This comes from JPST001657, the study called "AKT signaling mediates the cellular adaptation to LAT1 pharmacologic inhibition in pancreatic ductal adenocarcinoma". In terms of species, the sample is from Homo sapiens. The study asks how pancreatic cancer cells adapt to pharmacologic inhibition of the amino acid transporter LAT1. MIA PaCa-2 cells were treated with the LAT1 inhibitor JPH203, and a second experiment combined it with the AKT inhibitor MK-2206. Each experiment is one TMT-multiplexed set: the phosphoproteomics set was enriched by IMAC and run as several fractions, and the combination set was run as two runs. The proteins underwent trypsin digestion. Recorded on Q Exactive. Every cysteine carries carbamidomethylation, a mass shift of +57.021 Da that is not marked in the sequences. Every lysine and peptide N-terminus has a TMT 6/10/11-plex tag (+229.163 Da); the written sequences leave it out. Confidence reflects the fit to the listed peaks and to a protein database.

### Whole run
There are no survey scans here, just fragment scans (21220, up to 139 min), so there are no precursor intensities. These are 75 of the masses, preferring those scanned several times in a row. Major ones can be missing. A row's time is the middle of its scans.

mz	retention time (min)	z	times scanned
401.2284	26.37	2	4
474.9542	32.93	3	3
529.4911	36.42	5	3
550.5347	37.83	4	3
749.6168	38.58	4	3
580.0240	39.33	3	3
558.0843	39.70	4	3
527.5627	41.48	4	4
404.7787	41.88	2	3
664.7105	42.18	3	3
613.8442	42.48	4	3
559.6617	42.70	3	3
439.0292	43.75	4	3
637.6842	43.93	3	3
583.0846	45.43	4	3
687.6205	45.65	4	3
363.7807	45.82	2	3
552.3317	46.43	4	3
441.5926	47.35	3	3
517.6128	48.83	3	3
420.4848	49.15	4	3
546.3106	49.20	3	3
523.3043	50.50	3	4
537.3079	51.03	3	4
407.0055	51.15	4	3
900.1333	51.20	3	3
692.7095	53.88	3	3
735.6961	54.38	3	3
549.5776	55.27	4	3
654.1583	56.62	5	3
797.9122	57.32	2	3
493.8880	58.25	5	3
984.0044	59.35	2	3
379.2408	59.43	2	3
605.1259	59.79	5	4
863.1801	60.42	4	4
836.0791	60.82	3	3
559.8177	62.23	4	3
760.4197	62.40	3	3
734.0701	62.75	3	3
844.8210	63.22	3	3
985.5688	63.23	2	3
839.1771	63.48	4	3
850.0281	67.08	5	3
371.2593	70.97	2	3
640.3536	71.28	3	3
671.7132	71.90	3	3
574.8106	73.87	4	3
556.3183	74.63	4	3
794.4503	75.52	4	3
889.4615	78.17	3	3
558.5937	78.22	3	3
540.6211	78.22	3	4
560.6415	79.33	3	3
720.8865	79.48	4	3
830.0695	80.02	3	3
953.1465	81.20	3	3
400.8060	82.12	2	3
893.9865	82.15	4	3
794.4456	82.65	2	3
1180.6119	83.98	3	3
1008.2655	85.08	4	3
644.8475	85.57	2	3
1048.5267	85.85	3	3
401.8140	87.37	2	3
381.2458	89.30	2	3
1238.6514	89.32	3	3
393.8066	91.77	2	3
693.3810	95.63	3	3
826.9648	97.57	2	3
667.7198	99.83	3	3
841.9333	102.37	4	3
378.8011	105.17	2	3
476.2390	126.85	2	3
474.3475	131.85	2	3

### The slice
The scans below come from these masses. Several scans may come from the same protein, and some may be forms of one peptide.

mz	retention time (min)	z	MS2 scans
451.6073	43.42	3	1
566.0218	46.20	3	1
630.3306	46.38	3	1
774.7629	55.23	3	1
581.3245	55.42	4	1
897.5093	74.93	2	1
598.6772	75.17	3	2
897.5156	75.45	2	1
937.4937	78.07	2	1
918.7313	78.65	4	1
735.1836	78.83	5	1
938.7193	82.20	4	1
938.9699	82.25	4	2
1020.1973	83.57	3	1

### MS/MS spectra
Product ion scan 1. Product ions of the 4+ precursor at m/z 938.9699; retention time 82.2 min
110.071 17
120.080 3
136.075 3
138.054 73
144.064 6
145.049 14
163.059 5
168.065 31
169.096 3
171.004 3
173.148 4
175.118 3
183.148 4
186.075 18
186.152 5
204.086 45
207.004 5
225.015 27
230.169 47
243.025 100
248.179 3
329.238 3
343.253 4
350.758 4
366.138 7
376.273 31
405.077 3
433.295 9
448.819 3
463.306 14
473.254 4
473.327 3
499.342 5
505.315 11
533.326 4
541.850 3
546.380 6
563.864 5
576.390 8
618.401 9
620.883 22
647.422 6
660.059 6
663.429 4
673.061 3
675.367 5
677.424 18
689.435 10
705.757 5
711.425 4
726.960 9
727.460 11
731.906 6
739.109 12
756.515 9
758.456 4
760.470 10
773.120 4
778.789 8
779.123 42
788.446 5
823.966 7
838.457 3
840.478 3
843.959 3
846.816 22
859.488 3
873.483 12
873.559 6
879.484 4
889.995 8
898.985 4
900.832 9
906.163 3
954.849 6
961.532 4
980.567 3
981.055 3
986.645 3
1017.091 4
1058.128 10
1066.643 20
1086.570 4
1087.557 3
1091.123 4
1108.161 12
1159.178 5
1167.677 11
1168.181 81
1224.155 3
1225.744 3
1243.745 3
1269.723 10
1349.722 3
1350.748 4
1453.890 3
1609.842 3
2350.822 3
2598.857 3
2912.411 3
Matched peaks: H immonium 110.071, F immonium 120.080, whole tag 230.169, b1 343.253, b2^2 350.758, y1 376.273, b4^2 448.819, y2 463.306, b5^2 499.342, b6^2 563.864, y3 576.390, b7^2 620.883, y4 647.422, b8^2 677.424, b9^2 726.960, b9^2 13C 727.460, y5-H2O 758.456, y6-H2O 873.483
Best match: IKPVTENLVLSS(ph)HTGFCQSS(ph)GDEALSK via the M+1 peak
Conf.: 0.15
Close rivals: IKPVTENLVLSSHTGFCQS(ph)S(ph)GDEALSK via the M+1 peak - 0.15; IKPVTENLVLS(ph)SHTGFCQSS(ph)GDEALSK via the M+1 peak - 0.15; IKPVTENLVLSS(ph)HTGFCQS(ph)SGDEALSK via the M+1 peak - 0.15

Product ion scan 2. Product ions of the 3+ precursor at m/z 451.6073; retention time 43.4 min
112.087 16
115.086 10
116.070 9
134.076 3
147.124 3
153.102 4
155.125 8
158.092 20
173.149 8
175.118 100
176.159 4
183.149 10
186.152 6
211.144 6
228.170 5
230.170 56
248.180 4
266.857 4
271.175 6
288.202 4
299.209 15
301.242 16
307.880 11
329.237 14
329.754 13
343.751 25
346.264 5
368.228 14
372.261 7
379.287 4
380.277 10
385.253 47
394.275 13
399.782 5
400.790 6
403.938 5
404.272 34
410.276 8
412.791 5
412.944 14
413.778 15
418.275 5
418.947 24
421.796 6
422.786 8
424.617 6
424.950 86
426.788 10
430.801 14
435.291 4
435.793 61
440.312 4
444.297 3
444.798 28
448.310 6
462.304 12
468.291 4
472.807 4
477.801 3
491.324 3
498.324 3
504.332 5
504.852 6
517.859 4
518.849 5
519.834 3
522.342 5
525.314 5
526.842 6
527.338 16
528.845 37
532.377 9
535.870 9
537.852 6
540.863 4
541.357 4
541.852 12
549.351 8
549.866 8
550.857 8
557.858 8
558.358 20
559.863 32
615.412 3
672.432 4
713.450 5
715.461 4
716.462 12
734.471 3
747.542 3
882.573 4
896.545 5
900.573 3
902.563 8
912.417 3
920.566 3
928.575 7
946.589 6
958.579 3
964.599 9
Matched peaks: R-NH3 immonium 112.087, y1-NH3 158.092, y1 175.118, whole tag 230.170, y2-NH3 271.175, y2 288.202, a1 301.242, b1 329.237, b2^2 343.751, y3-NH3 368.228, y3 385.253, b3^2 394.275, precursor-H3PO4^3 418.947, b4-H3PO4^2 435.793, y4-H3PO4 468.291, b6-H3PO4^2 540.863
Best match: VKTT(ph)PLR
Conf.: 0.99
Close rivals: none found

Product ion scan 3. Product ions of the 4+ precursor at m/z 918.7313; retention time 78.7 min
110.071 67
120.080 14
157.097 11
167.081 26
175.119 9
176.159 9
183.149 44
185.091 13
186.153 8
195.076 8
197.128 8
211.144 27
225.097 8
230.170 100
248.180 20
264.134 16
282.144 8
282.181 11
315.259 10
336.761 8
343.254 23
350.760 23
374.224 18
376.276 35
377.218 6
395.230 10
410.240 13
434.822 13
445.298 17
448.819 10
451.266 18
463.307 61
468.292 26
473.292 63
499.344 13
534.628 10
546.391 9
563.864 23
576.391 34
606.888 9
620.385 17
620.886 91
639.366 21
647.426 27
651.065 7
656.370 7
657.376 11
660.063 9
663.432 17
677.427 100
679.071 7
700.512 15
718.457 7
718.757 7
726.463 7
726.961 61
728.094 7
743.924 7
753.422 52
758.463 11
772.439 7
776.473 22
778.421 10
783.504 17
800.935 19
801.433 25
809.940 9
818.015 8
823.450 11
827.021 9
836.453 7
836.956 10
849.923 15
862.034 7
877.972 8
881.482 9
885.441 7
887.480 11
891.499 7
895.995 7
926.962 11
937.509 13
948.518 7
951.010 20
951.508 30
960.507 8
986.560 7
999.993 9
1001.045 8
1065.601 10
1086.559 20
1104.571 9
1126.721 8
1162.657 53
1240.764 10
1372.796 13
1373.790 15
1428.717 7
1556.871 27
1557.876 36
Matched peaks: H immonium 110.071, F immonium 120.080, PV internal 197.128, SH internal 225.097, whole tag 230.170, a1 315.259, b1 343.254, b2^2 350.760, y1 376.276, y2-H2O 445.298, b4^2 448.819, y2 463.307, b5^2 499.344, b6^2 563.864, y3 576.391, b7^2 620.886, y4 647.426, b14^3 660.063, b8^2 677.427, b15^3 679.071, b2 700.512, b9^2 726.961, b16^3 728.094, y5-H2O 758.463, y5 776.473, b10^2 783.504, b11-H2O^2 818.015, b11^2 827.021, y6 891.499, y7 948.518, y9-H3PO4 1104.571, b6 1126.721, b7 1240.764
Best match: IKPVTENLVLSSHTGFCQSS(ph)GDEALSK
Conf.: 0.30
Close rivals: IKPVTENLVLSSHTGFCQS(ph)SGDEALSK - 0.20; IKPVTENLVLS(ph)SHTGFCQSSGDEALSK - 0.15; IKPVTENLVLSS(ph)HTGFCQSSGDEALSK - 0.15

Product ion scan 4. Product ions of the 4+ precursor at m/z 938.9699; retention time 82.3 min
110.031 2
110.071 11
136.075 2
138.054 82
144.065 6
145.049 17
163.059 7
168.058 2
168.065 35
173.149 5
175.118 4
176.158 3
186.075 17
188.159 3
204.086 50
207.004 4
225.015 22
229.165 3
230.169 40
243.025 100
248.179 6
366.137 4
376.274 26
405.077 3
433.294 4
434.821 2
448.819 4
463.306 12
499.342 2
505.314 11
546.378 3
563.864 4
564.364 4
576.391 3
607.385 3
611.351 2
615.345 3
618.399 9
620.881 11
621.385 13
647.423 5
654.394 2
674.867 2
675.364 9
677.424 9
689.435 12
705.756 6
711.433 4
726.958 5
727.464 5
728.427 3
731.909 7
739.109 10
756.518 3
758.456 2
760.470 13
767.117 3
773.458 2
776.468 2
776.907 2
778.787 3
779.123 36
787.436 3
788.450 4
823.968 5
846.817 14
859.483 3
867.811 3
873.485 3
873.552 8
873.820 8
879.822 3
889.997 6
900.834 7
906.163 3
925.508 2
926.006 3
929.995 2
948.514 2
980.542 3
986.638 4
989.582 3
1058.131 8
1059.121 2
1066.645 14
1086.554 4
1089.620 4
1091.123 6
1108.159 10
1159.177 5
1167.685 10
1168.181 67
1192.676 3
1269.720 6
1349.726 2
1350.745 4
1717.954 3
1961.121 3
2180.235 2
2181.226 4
Matched peaks: H immonium 110.071, whole tag 230.169, y1 376.274, b4^2 448.819, y2 463.306, b5^2 499.342, b6^2 563.864, b6^2 13C 564.364, y3 576.391, b7^2 620.881, b7^2 13C 621.385, y4 647.423, b8^2 677.424, b9^2 726.958, b9^2 13C 727.464, y5-H2O 758.456, y5 776.468, y6-H2O 873.485, y7 948.514, b14^2 989.582, b14-NH3 1961.121
Best match: IKPVTENLVLSSHTGFCQS(ph)S(ph)GDEALSK via the M+1 peak
Conf.: 0.50
Close rivals: IKPVTENLVLS(ph)S(ph)HTGFCQSSGDEALSK via the M+1 peak - 0.05

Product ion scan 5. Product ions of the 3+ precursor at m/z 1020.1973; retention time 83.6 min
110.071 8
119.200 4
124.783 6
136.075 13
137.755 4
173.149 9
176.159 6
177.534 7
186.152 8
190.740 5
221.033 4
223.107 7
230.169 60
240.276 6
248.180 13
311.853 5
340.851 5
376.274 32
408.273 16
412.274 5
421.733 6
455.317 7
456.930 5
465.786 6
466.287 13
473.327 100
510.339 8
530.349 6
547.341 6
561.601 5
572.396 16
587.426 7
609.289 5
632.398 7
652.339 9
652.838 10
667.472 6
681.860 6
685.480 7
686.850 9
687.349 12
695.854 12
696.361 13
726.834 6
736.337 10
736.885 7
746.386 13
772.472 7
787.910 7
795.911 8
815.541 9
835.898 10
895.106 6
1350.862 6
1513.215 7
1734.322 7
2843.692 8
Matched peaks: Y immonium 136.075, whole tag 230.169, y1 376.274, b3^2 408.273, y2-H2O 455.317, b4^2 465.786, b4^2 13C 466.287, y2 473.327, y3 572.396, b1 587.426, b8-H3PO4^2 652.339, b8-H3PO4^2 13C 652.838, y4-H2O 667.472, y4 685.480, b9-H3PO4^2 695.854, b9-H3PO4^2 13C 696.361, b9-NH3^2 736.337, b11-H3PO4^2 795.911, b3 815.541, b11-H2O^2 835.898
Best match: KLDDS(ph)CSGSVTYSYSALIVPK via the M+1 peak
Conf.: 0.50
Close rivals: KLDDSCS(ph)GSVTYSYSALIVPK via the M+1 peak - 0.45; KLDDSCSGS(ph)VTYSYSALIVPK via the M+1 peak - 0.05

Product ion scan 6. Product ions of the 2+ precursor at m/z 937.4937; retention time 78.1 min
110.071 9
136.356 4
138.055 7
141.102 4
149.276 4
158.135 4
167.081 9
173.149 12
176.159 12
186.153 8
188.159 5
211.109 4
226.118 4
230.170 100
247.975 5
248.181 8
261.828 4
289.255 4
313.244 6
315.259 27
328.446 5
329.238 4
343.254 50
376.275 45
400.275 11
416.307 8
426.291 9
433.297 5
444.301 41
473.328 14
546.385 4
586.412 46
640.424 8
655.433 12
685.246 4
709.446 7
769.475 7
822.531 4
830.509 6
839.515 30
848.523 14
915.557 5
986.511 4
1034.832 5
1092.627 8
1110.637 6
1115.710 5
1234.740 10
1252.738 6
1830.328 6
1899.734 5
Matched peaks: whole tag 230.170, a1 315.259, b1 343.254, y1 376.275, a2 416.307, b2-H2O 426.291, b2 444.301, y3 586.412, b4 640.424, y4-H3PO4 655.433, b5-H3PO4 709.446, y5-H3PO4 769.475, b6-H3PO4 822.531
Best match: LTPVS(ph)LSNS(ph)PIK
Conf.: 0.85
Close rivals: LTPVSLS(ph)NS(ph)PIK - 0.15

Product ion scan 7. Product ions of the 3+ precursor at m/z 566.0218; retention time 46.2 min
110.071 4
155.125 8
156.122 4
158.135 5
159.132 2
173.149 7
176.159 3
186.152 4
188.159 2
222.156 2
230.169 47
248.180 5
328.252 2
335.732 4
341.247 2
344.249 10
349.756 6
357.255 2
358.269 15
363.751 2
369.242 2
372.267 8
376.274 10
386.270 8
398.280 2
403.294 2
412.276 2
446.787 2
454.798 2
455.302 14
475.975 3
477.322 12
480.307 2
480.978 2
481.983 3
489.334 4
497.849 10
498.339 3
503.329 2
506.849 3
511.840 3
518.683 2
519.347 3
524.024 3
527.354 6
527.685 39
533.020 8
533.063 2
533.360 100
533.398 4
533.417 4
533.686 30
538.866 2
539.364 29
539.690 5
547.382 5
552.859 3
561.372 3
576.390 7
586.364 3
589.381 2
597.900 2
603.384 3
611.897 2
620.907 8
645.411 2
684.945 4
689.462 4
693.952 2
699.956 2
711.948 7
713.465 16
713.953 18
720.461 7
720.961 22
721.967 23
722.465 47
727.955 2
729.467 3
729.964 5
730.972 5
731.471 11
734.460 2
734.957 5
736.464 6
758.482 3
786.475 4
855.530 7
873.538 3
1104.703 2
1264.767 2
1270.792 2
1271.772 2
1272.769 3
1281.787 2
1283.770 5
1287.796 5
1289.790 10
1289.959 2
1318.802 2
Matched peaks: whole tag 230.169, b2-NH3^2 363.751, b2^2 372.267, y1 376.274, b1 386.270, b3-NH3^2 412.276, b4-H3PO4^2 455.302, y2 477.322, precursor-H3PO4^3 533.360, y3 576.390
Best match: RKPS(ph)IVTK
Conf.: 0.99
Close rivals: none found

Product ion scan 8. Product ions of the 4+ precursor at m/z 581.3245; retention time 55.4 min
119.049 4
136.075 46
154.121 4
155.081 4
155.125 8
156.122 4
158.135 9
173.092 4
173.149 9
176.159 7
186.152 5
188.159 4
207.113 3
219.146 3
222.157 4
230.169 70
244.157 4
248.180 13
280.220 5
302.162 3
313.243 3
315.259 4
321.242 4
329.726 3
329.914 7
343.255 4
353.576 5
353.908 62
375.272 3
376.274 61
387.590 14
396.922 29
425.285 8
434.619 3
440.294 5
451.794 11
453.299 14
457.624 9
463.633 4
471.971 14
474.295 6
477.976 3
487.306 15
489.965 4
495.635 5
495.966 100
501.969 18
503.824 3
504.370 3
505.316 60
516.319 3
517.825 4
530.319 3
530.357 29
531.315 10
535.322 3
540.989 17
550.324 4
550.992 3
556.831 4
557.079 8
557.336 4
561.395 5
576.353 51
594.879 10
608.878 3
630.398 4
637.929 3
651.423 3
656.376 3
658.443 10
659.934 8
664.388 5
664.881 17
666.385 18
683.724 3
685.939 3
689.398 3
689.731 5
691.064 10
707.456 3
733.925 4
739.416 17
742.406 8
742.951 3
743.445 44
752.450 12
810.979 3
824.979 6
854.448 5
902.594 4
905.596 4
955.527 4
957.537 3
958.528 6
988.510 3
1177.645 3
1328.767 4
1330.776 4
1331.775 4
Matched peaks: Y immonium 136.075, whole tag 230.169, y2-H2O^2 244.157, b3^3 353.908, y1 376.274, b4^3 396.922, b5^3 434.619, y2-H2O 487.306, y2 505.316, b3^2 530.357, precursor-H3PO4^4 556.831, precursor-H3PO4^4 13C 557.079, y3 576.353, b4^2 594.879, b5^2 651.423, y4 739.416, b7-H3PO4^2 743.445, b8-H3PO4^2 824.979, y5 854.448
Best match: KKDELS(ph)DYAEK
Conf.: 0.99
Close rivals: none found

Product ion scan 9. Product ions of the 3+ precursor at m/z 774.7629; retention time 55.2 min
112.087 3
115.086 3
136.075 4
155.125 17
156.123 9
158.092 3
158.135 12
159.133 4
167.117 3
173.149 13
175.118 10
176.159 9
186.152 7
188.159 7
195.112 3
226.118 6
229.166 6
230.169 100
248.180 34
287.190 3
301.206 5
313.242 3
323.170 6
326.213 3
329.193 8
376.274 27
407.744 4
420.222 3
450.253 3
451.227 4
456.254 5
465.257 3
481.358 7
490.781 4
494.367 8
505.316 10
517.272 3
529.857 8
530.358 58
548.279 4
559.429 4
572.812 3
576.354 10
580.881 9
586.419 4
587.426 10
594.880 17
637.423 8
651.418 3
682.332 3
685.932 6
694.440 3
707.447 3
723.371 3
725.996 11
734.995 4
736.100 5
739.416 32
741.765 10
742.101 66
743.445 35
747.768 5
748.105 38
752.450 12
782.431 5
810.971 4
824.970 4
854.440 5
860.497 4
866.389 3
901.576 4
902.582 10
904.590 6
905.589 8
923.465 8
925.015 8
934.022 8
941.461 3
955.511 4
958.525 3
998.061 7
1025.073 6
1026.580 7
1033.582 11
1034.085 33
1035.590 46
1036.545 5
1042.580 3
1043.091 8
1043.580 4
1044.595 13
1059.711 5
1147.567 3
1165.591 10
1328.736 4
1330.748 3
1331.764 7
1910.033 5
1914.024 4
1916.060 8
The same neutral mass as scan 8, at another charge and at about the same time. Recurring here: scan 8's b3^2, b4^2, b5^2, y1, y2, y3, y4 and y5.
Matched peaks: Y immonium 136.075, whole tag 230.169, y1 376.274, y2 505.316, b3^2 530.358, a1 559.429, y3 576.354, b1 587.426, b4^2 594.880, b5^2 651.418, b6-H3PO4^2 685.932, y4 739.416, precursor-H3PO4^3 742.101, b7-H3PO4^2 743.445, b8-H3PO4^2 824.970, y5 854.440, b9-H3PO4^2 860.497, y6-H3PO4 923.465, b10-H3PO4^2 925.015, y7-H3PO4 1036.545, b3 1059.711, y8-H3PO4 1165.591
Best match: KKDELS(ph)DYAEK
Conf.: 0.99
Close rivals: none found

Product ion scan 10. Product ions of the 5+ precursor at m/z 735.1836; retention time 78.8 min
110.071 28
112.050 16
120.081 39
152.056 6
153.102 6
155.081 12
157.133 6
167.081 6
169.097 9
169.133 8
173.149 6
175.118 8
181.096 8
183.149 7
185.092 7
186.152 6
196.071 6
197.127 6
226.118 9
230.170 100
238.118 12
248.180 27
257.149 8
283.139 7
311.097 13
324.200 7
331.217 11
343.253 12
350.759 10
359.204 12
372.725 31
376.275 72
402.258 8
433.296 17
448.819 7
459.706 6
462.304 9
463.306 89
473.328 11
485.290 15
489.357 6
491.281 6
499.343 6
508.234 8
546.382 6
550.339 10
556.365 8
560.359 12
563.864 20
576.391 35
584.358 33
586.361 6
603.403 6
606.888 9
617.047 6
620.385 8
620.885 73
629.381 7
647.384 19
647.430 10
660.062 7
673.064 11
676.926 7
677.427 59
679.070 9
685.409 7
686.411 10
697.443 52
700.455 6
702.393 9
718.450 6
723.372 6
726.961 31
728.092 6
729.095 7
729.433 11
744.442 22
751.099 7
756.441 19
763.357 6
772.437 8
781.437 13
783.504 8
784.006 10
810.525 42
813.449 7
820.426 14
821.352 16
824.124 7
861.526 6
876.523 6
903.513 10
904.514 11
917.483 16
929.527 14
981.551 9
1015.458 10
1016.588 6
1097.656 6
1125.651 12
Matched peaks: H immonium 110.071, F immonium 120.081, whole tag 230.170, b1 343.253, b2^2 350.759, y1 376.275, b4^2 448.819, y2 463.306, b5^2 499.343, b6^2 563.864, y3 576.391, b7^2 620.885, y4 647.430, b8^2 677.427, b9-NH3^2 718.450, b9^2 726.961, b10^2 783.504, b10^2 13C 784.006, b12-H3PO4^2 861.526
Best match: IKPVTENLVLSS(ph)HTGFCQSSGDEALSK
Conf.: 0.40
Close rivals: IKPVTENLVLS(ph)SHTGFCQSSGDEALSK - 0.30; IKPVTENLVLSSHTGFCQSS(ph)GDEALSK - 0.10; IKPVTENLVLSSHTGFCQS(ph)SGDEALSK - 0.10

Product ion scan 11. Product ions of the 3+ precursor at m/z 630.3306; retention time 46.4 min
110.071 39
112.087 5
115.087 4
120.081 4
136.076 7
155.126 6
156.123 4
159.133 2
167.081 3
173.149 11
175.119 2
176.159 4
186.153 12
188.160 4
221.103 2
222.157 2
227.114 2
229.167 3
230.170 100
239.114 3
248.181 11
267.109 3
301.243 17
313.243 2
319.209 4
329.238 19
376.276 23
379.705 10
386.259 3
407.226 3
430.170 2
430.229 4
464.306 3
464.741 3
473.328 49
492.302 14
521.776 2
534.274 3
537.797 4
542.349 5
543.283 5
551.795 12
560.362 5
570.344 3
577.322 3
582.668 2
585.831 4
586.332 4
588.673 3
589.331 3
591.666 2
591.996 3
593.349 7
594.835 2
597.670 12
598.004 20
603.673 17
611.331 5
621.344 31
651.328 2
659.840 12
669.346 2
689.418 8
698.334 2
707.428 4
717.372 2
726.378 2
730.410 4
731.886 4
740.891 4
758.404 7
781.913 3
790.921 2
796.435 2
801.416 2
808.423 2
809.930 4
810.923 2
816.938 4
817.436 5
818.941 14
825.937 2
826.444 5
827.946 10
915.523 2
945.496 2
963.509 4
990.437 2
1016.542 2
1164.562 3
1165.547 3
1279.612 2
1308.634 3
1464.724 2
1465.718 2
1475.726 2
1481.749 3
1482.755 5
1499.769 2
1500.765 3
Matched peaks: H immonium 110.071, R-NH3 immonium 112.087, F immonium 120.081, Y immonium 136.076, HT-H2O internal 221.103, whole tag 230.170, HT internal 239.114, EH internal 267.109, a1 301.243, b1 329.238, y1 376.276, b4^2 379.705, YEH internal 430.170, b5^2 430.229, a2 464.306, b6-H3PO4^2 464.741, y2 473.328, b2 492.302, y3-H2O 542.349, y3 560.362, y8-H3PO4^2 585.831, y8-H3PO4^2 13C 586.332, a3 593.349, precursor-H3PO4^3 597.670, precursor-H3PO4^3 13C 598.004, b3 621.344, b9-H3PO4^2 659.840, y4-H2O 689.418, y4 707.428, a4 730.410, y10-H3PO4^2 731.886, b4 758.404
Best match: VYEHTS(ph)RFSPK
Conf.: 0.70
Close rivals: VYEHTSRFS(ph)PK - 0.20; VYEHT(ph)SRFSPK - 0.05

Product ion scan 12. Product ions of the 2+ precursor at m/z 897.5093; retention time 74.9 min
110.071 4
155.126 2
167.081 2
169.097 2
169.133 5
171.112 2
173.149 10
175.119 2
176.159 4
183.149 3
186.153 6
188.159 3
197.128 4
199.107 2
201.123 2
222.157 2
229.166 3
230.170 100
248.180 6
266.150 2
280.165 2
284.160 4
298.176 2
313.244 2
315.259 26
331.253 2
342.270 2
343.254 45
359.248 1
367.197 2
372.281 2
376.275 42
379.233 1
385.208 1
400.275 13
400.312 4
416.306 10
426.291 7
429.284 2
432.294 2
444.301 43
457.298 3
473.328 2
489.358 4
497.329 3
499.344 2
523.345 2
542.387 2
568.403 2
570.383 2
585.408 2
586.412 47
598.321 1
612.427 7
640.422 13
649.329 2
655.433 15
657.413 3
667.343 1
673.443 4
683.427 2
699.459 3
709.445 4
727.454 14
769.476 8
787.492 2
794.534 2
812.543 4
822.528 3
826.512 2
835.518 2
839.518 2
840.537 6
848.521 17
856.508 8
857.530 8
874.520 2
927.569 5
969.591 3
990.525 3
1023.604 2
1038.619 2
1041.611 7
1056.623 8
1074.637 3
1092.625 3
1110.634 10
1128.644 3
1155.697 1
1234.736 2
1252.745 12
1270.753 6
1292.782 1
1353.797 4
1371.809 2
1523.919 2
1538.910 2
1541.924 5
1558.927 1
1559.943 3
Against scan 6, this peptide measures about 79.97 Da lighter. Recurring here: scan 6's b1, b2, b4, y1 and y3.
Matched peaks: PV-CO internal 169.133, TP-CO internal 171.112, PV internal 197.128, TP internal 199.107, SL internal 201.123, whole tag 230.170, PVS-H2O internal 266.150, TPV-H2O internal 280.165, PVS internal 284.160, TPV internal 298.176, a1 315.259, b1 343.254, y1-NH3 359.248, y1 376.275, TPVS internal 385.208, a2 416.306, b2-H2O 426.291, b2 444.301, y2 489.358, b3-H2O 523.345, y3-H2O 568.403, y3 586.412, PVSLSN internal 598.321, a4 612.427, b4 640.422, y4-H3PO4 655.433, a5 699.459, b5-H2O 709.445, b5 727.454, y5-H3PO4 769.476, a6 812.543, b6-H2O 822.528, b6 840.537, precursor-H3PO4^2 848.521, y6-H3PO4 856.508, b7 927.569, y7-H3PO4 969.591, b8-H2O 1023.604, b8 1041.611, y8-H3PO4 1056.623, b9-H3PO4 1110.634, y9-H3PO4 1155.697, y10-H3PO4 1252.745, y11-H3PO4 1353.797
Best match: LTPVSLSNS(ph)PIK
Conf.: 0.99
Close rivals: none found

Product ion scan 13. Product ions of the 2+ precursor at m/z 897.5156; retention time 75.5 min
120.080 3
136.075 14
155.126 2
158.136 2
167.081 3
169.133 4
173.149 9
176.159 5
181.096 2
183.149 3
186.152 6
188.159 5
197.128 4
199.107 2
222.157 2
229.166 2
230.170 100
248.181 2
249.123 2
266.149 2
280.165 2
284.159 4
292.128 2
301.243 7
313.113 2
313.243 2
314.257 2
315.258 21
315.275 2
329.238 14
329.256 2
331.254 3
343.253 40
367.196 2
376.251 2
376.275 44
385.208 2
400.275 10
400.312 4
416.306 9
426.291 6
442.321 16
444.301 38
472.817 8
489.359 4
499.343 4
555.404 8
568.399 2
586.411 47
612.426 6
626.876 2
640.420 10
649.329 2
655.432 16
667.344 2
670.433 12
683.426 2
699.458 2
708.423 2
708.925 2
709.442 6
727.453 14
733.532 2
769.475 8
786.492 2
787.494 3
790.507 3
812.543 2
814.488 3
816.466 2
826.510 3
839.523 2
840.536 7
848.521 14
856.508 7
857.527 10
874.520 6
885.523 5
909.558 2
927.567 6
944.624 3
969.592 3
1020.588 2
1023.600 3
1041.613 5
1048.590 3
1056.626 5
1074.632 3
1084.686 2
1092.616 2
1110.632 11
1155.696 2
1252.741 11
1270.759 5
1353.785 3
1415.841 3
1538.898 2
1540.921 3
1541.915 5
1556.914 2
The same precursor as scan 12. Shared peaks include that scan's b4, b5, b6, b7, b8, y1, y2 and y3.
Matched peaks: PV-CO internal 169.133, TP-H2O internal 181.096, PV internal 197.128, TP internal 199.107, whole tag 230.170, PVS-H2O internal 266.149, PVS internal 284.159, a1 315.258, b1 343.253, y1 376.275, TPVS internal 385.208, a2 416.306, b2-H2O 426.291, b2 444.301, y2 489.359, y3-H2O 568.399, y3 586.411, a4 612.426, y10-H3PO4^2 626.876, b4 640.420, y4-H3PO4 655.432, y10-NH3^2 667.344, a5 699.458, b5-H2O 709.442, b5 727.453, y5-H3PO4 769.475, a6 812.543, b6 840.536, precursor-H3PO4^2 848.521, y6-H3PO4 856.508, b7-H2O 909.558, b7 927.567, y7-H3PO4 969.592, b8-H2O 1023.600, b8 1041.613, y8-H3PO4 1056.626, b9-H3PO4 1110.632, y9-H3PO4 1155.696, y10-H3PO4 1252.741, y11-H3PO4 1353.785
Best match: LTPVSLSNS(ph)PIK
Conf.: 0.99
Close rivals: none found

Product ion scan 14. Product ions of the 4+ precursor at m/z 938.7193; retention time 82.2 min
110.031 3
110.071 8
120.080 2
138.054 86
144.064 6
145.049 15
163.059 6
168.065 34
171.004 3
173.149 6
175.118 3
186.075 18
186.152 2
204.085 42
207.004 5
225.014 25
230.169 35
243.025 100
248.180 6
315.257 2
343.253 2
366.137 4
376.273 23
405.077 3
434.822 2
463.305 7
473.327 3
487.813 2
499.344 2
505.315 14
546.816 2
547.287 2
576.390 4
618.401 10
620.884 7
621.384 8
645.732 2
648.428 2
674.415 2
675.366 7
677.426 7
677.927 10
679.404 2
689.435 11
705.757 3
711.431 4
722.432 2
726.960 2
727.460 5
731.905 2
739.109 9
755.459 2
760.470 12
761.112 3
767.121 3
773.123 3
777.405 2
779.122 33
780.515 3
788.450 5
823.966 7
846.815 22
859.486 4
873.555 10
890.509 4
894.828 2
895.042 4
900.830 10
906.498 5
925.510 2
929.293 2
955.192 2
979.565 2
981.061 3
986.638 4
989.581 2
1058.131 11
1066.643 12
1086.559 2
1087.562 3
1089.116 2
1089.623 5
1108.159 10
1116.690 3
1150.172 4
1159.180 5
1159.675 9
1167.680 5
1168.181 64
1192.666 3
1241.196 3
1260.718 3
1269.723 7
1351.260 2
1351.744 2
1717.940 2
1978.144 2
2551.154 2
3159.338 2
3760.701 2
Matched peaks: H immonium 110.071, F immonium 120.080, whole tag 230.169, a1 315.257, b1 343.253, y1 376.273, y2 463.305, b5^2 499.344, y3 576.390, b7^2 620.884, b7^2 13C 621.384, b8^2 677.426, b8^2 13C 677.927, b9^2 726.960, b14^2 989.581
Best match: IKPVTENLVLSSHTGFCQS(ph)S(ph)GDEALSK
Conf.: 0.70
Close rivals: none found

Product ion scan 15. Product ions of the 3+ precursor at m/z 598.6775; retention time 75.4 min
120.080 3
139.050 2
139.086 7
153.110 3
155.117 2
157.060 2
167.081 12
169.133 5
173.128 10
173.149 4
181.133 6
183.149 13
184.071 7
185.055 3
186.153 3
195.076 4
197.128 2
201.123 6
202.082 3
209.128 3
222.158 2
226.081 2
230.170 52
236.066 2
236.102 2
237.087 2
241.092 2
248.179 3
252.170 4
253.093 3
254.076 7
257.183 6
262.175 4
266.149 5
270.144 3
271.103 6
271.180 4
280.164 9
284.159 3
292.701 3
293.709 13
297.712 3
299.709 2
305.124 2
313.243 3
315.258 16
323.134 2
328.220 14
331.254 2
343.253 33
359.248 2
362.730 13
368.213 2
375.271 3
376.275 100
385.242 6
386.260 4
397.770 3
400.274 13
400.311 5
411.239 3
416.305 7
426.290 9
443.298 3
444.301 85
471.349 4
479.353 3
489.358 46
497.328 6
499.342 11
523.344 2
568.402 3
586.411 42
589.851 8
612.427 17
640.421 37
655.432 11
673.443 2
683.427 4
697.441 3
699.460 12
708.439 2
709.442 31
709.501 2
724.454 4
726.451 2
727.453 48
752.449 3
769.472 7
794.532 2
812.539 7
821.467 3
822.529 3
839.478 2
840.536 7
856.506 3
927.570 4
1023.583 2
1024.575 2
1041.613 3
Same neutral mass as scan 13, in a different charge state and at about the same time. Recurring here: that scan's b4, b5, b6, b7, b8, y1, y2 and y3.
Matched peaks: PV-CO internal 169.133, SL-CO internal 173.128, SN-H2O internal 184.071, PV internal 197.128, SL internal 201.123, SN internal 202.082, whole tag 230.170, PVS-H2O internal 266.149, PVS internal 284.159, y3^2 293.709, a1 315.258, y4-H3PO4^2 328.220, b1 343.253, y1-NH3 359.248, y1 376.275, y5-H3PO4^2 385.242, a2 416.305, b2-H2O 426.290, b2 444.301, y2-H2O 471.349, y2 489.358, b3-H2O 523.344, y3-H2O 568.402, y3 586.411, a4 612.427, b4 640.421, y4-H3PO4 655.432, a5 699.460, b5-H2O 709.442, b5 727.453, y5-H3PO4 769.472, a6 812.539, b6-H2O 822.529, b6 840.536, y6-H3PO4 856.506, b7 927.570, b8-NH3 1024.575, b8 1041.613
Best match: LTPVSLSNS(ph)PIK
Conf.: 0.99
Close rivals: none found

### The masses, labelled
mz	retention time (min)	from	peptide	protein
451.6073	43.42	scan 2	VKTT(ph)PLR	ATRX
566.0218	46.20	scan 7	RKPS(ph)IVTK	ATRX
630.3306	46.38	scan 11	VYEHTS(ph)RFSPK (site uncertain)	ATRX
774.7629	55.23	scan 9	KKDELS(ph)DYAEK	ATRX
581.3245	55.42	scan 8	KKDELS(ph)DYAEK	ATRX
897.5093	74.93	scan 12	LTPVSLSNS(ph)PIK	ATRX
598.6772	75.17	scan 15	LTPVSLSNS(ph)PIK	ATRX
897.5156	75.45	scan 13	LTPVSLSNS(ph)PIK	ATRX
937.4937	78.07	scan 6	LTPVS(ph)LSNS(ph)PIK (site uncertain)	ATRX
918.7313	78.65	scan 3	IKPVTENLVLSSHTGFCQSS(ph)GDEALSK (site uncertain)	ATRX
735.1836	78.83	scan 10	IKPVTENLVLSS(ph)HTGFCQSSGDEALSK (site uncertain)	ATRX
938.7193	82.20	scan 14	IKPVTENLVLSSHTGFCQS(ph)S(ph)GDEALSK (uncertain)	ATRX, if the peptide is right
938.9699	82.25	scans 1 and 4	IKPVTENLVLSSHTGFCQS(ph)S(ph)GDEALSK via the M+1 peak (only a guess)	ATRX, if the peptide is right
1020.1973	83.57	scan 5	KLDDS(ph)CSGSVTYSYSALIVPK via the M+1 peak (site uncertain)	ATRX

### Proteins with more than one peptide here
- Scans 2, 3, 5, 6, 7, 8, 9, 10, 11, 12, 13 and 15: 7 peptides of Transcriptional regulator ATRX (ATRX, P46100). These scans cover residues 81-88, 308-318, 330-350, 590-601, 659-665, 1056-1066 and 1226-1252 of its 2492 residues. Scans 1, 4 and 14 may belong here too.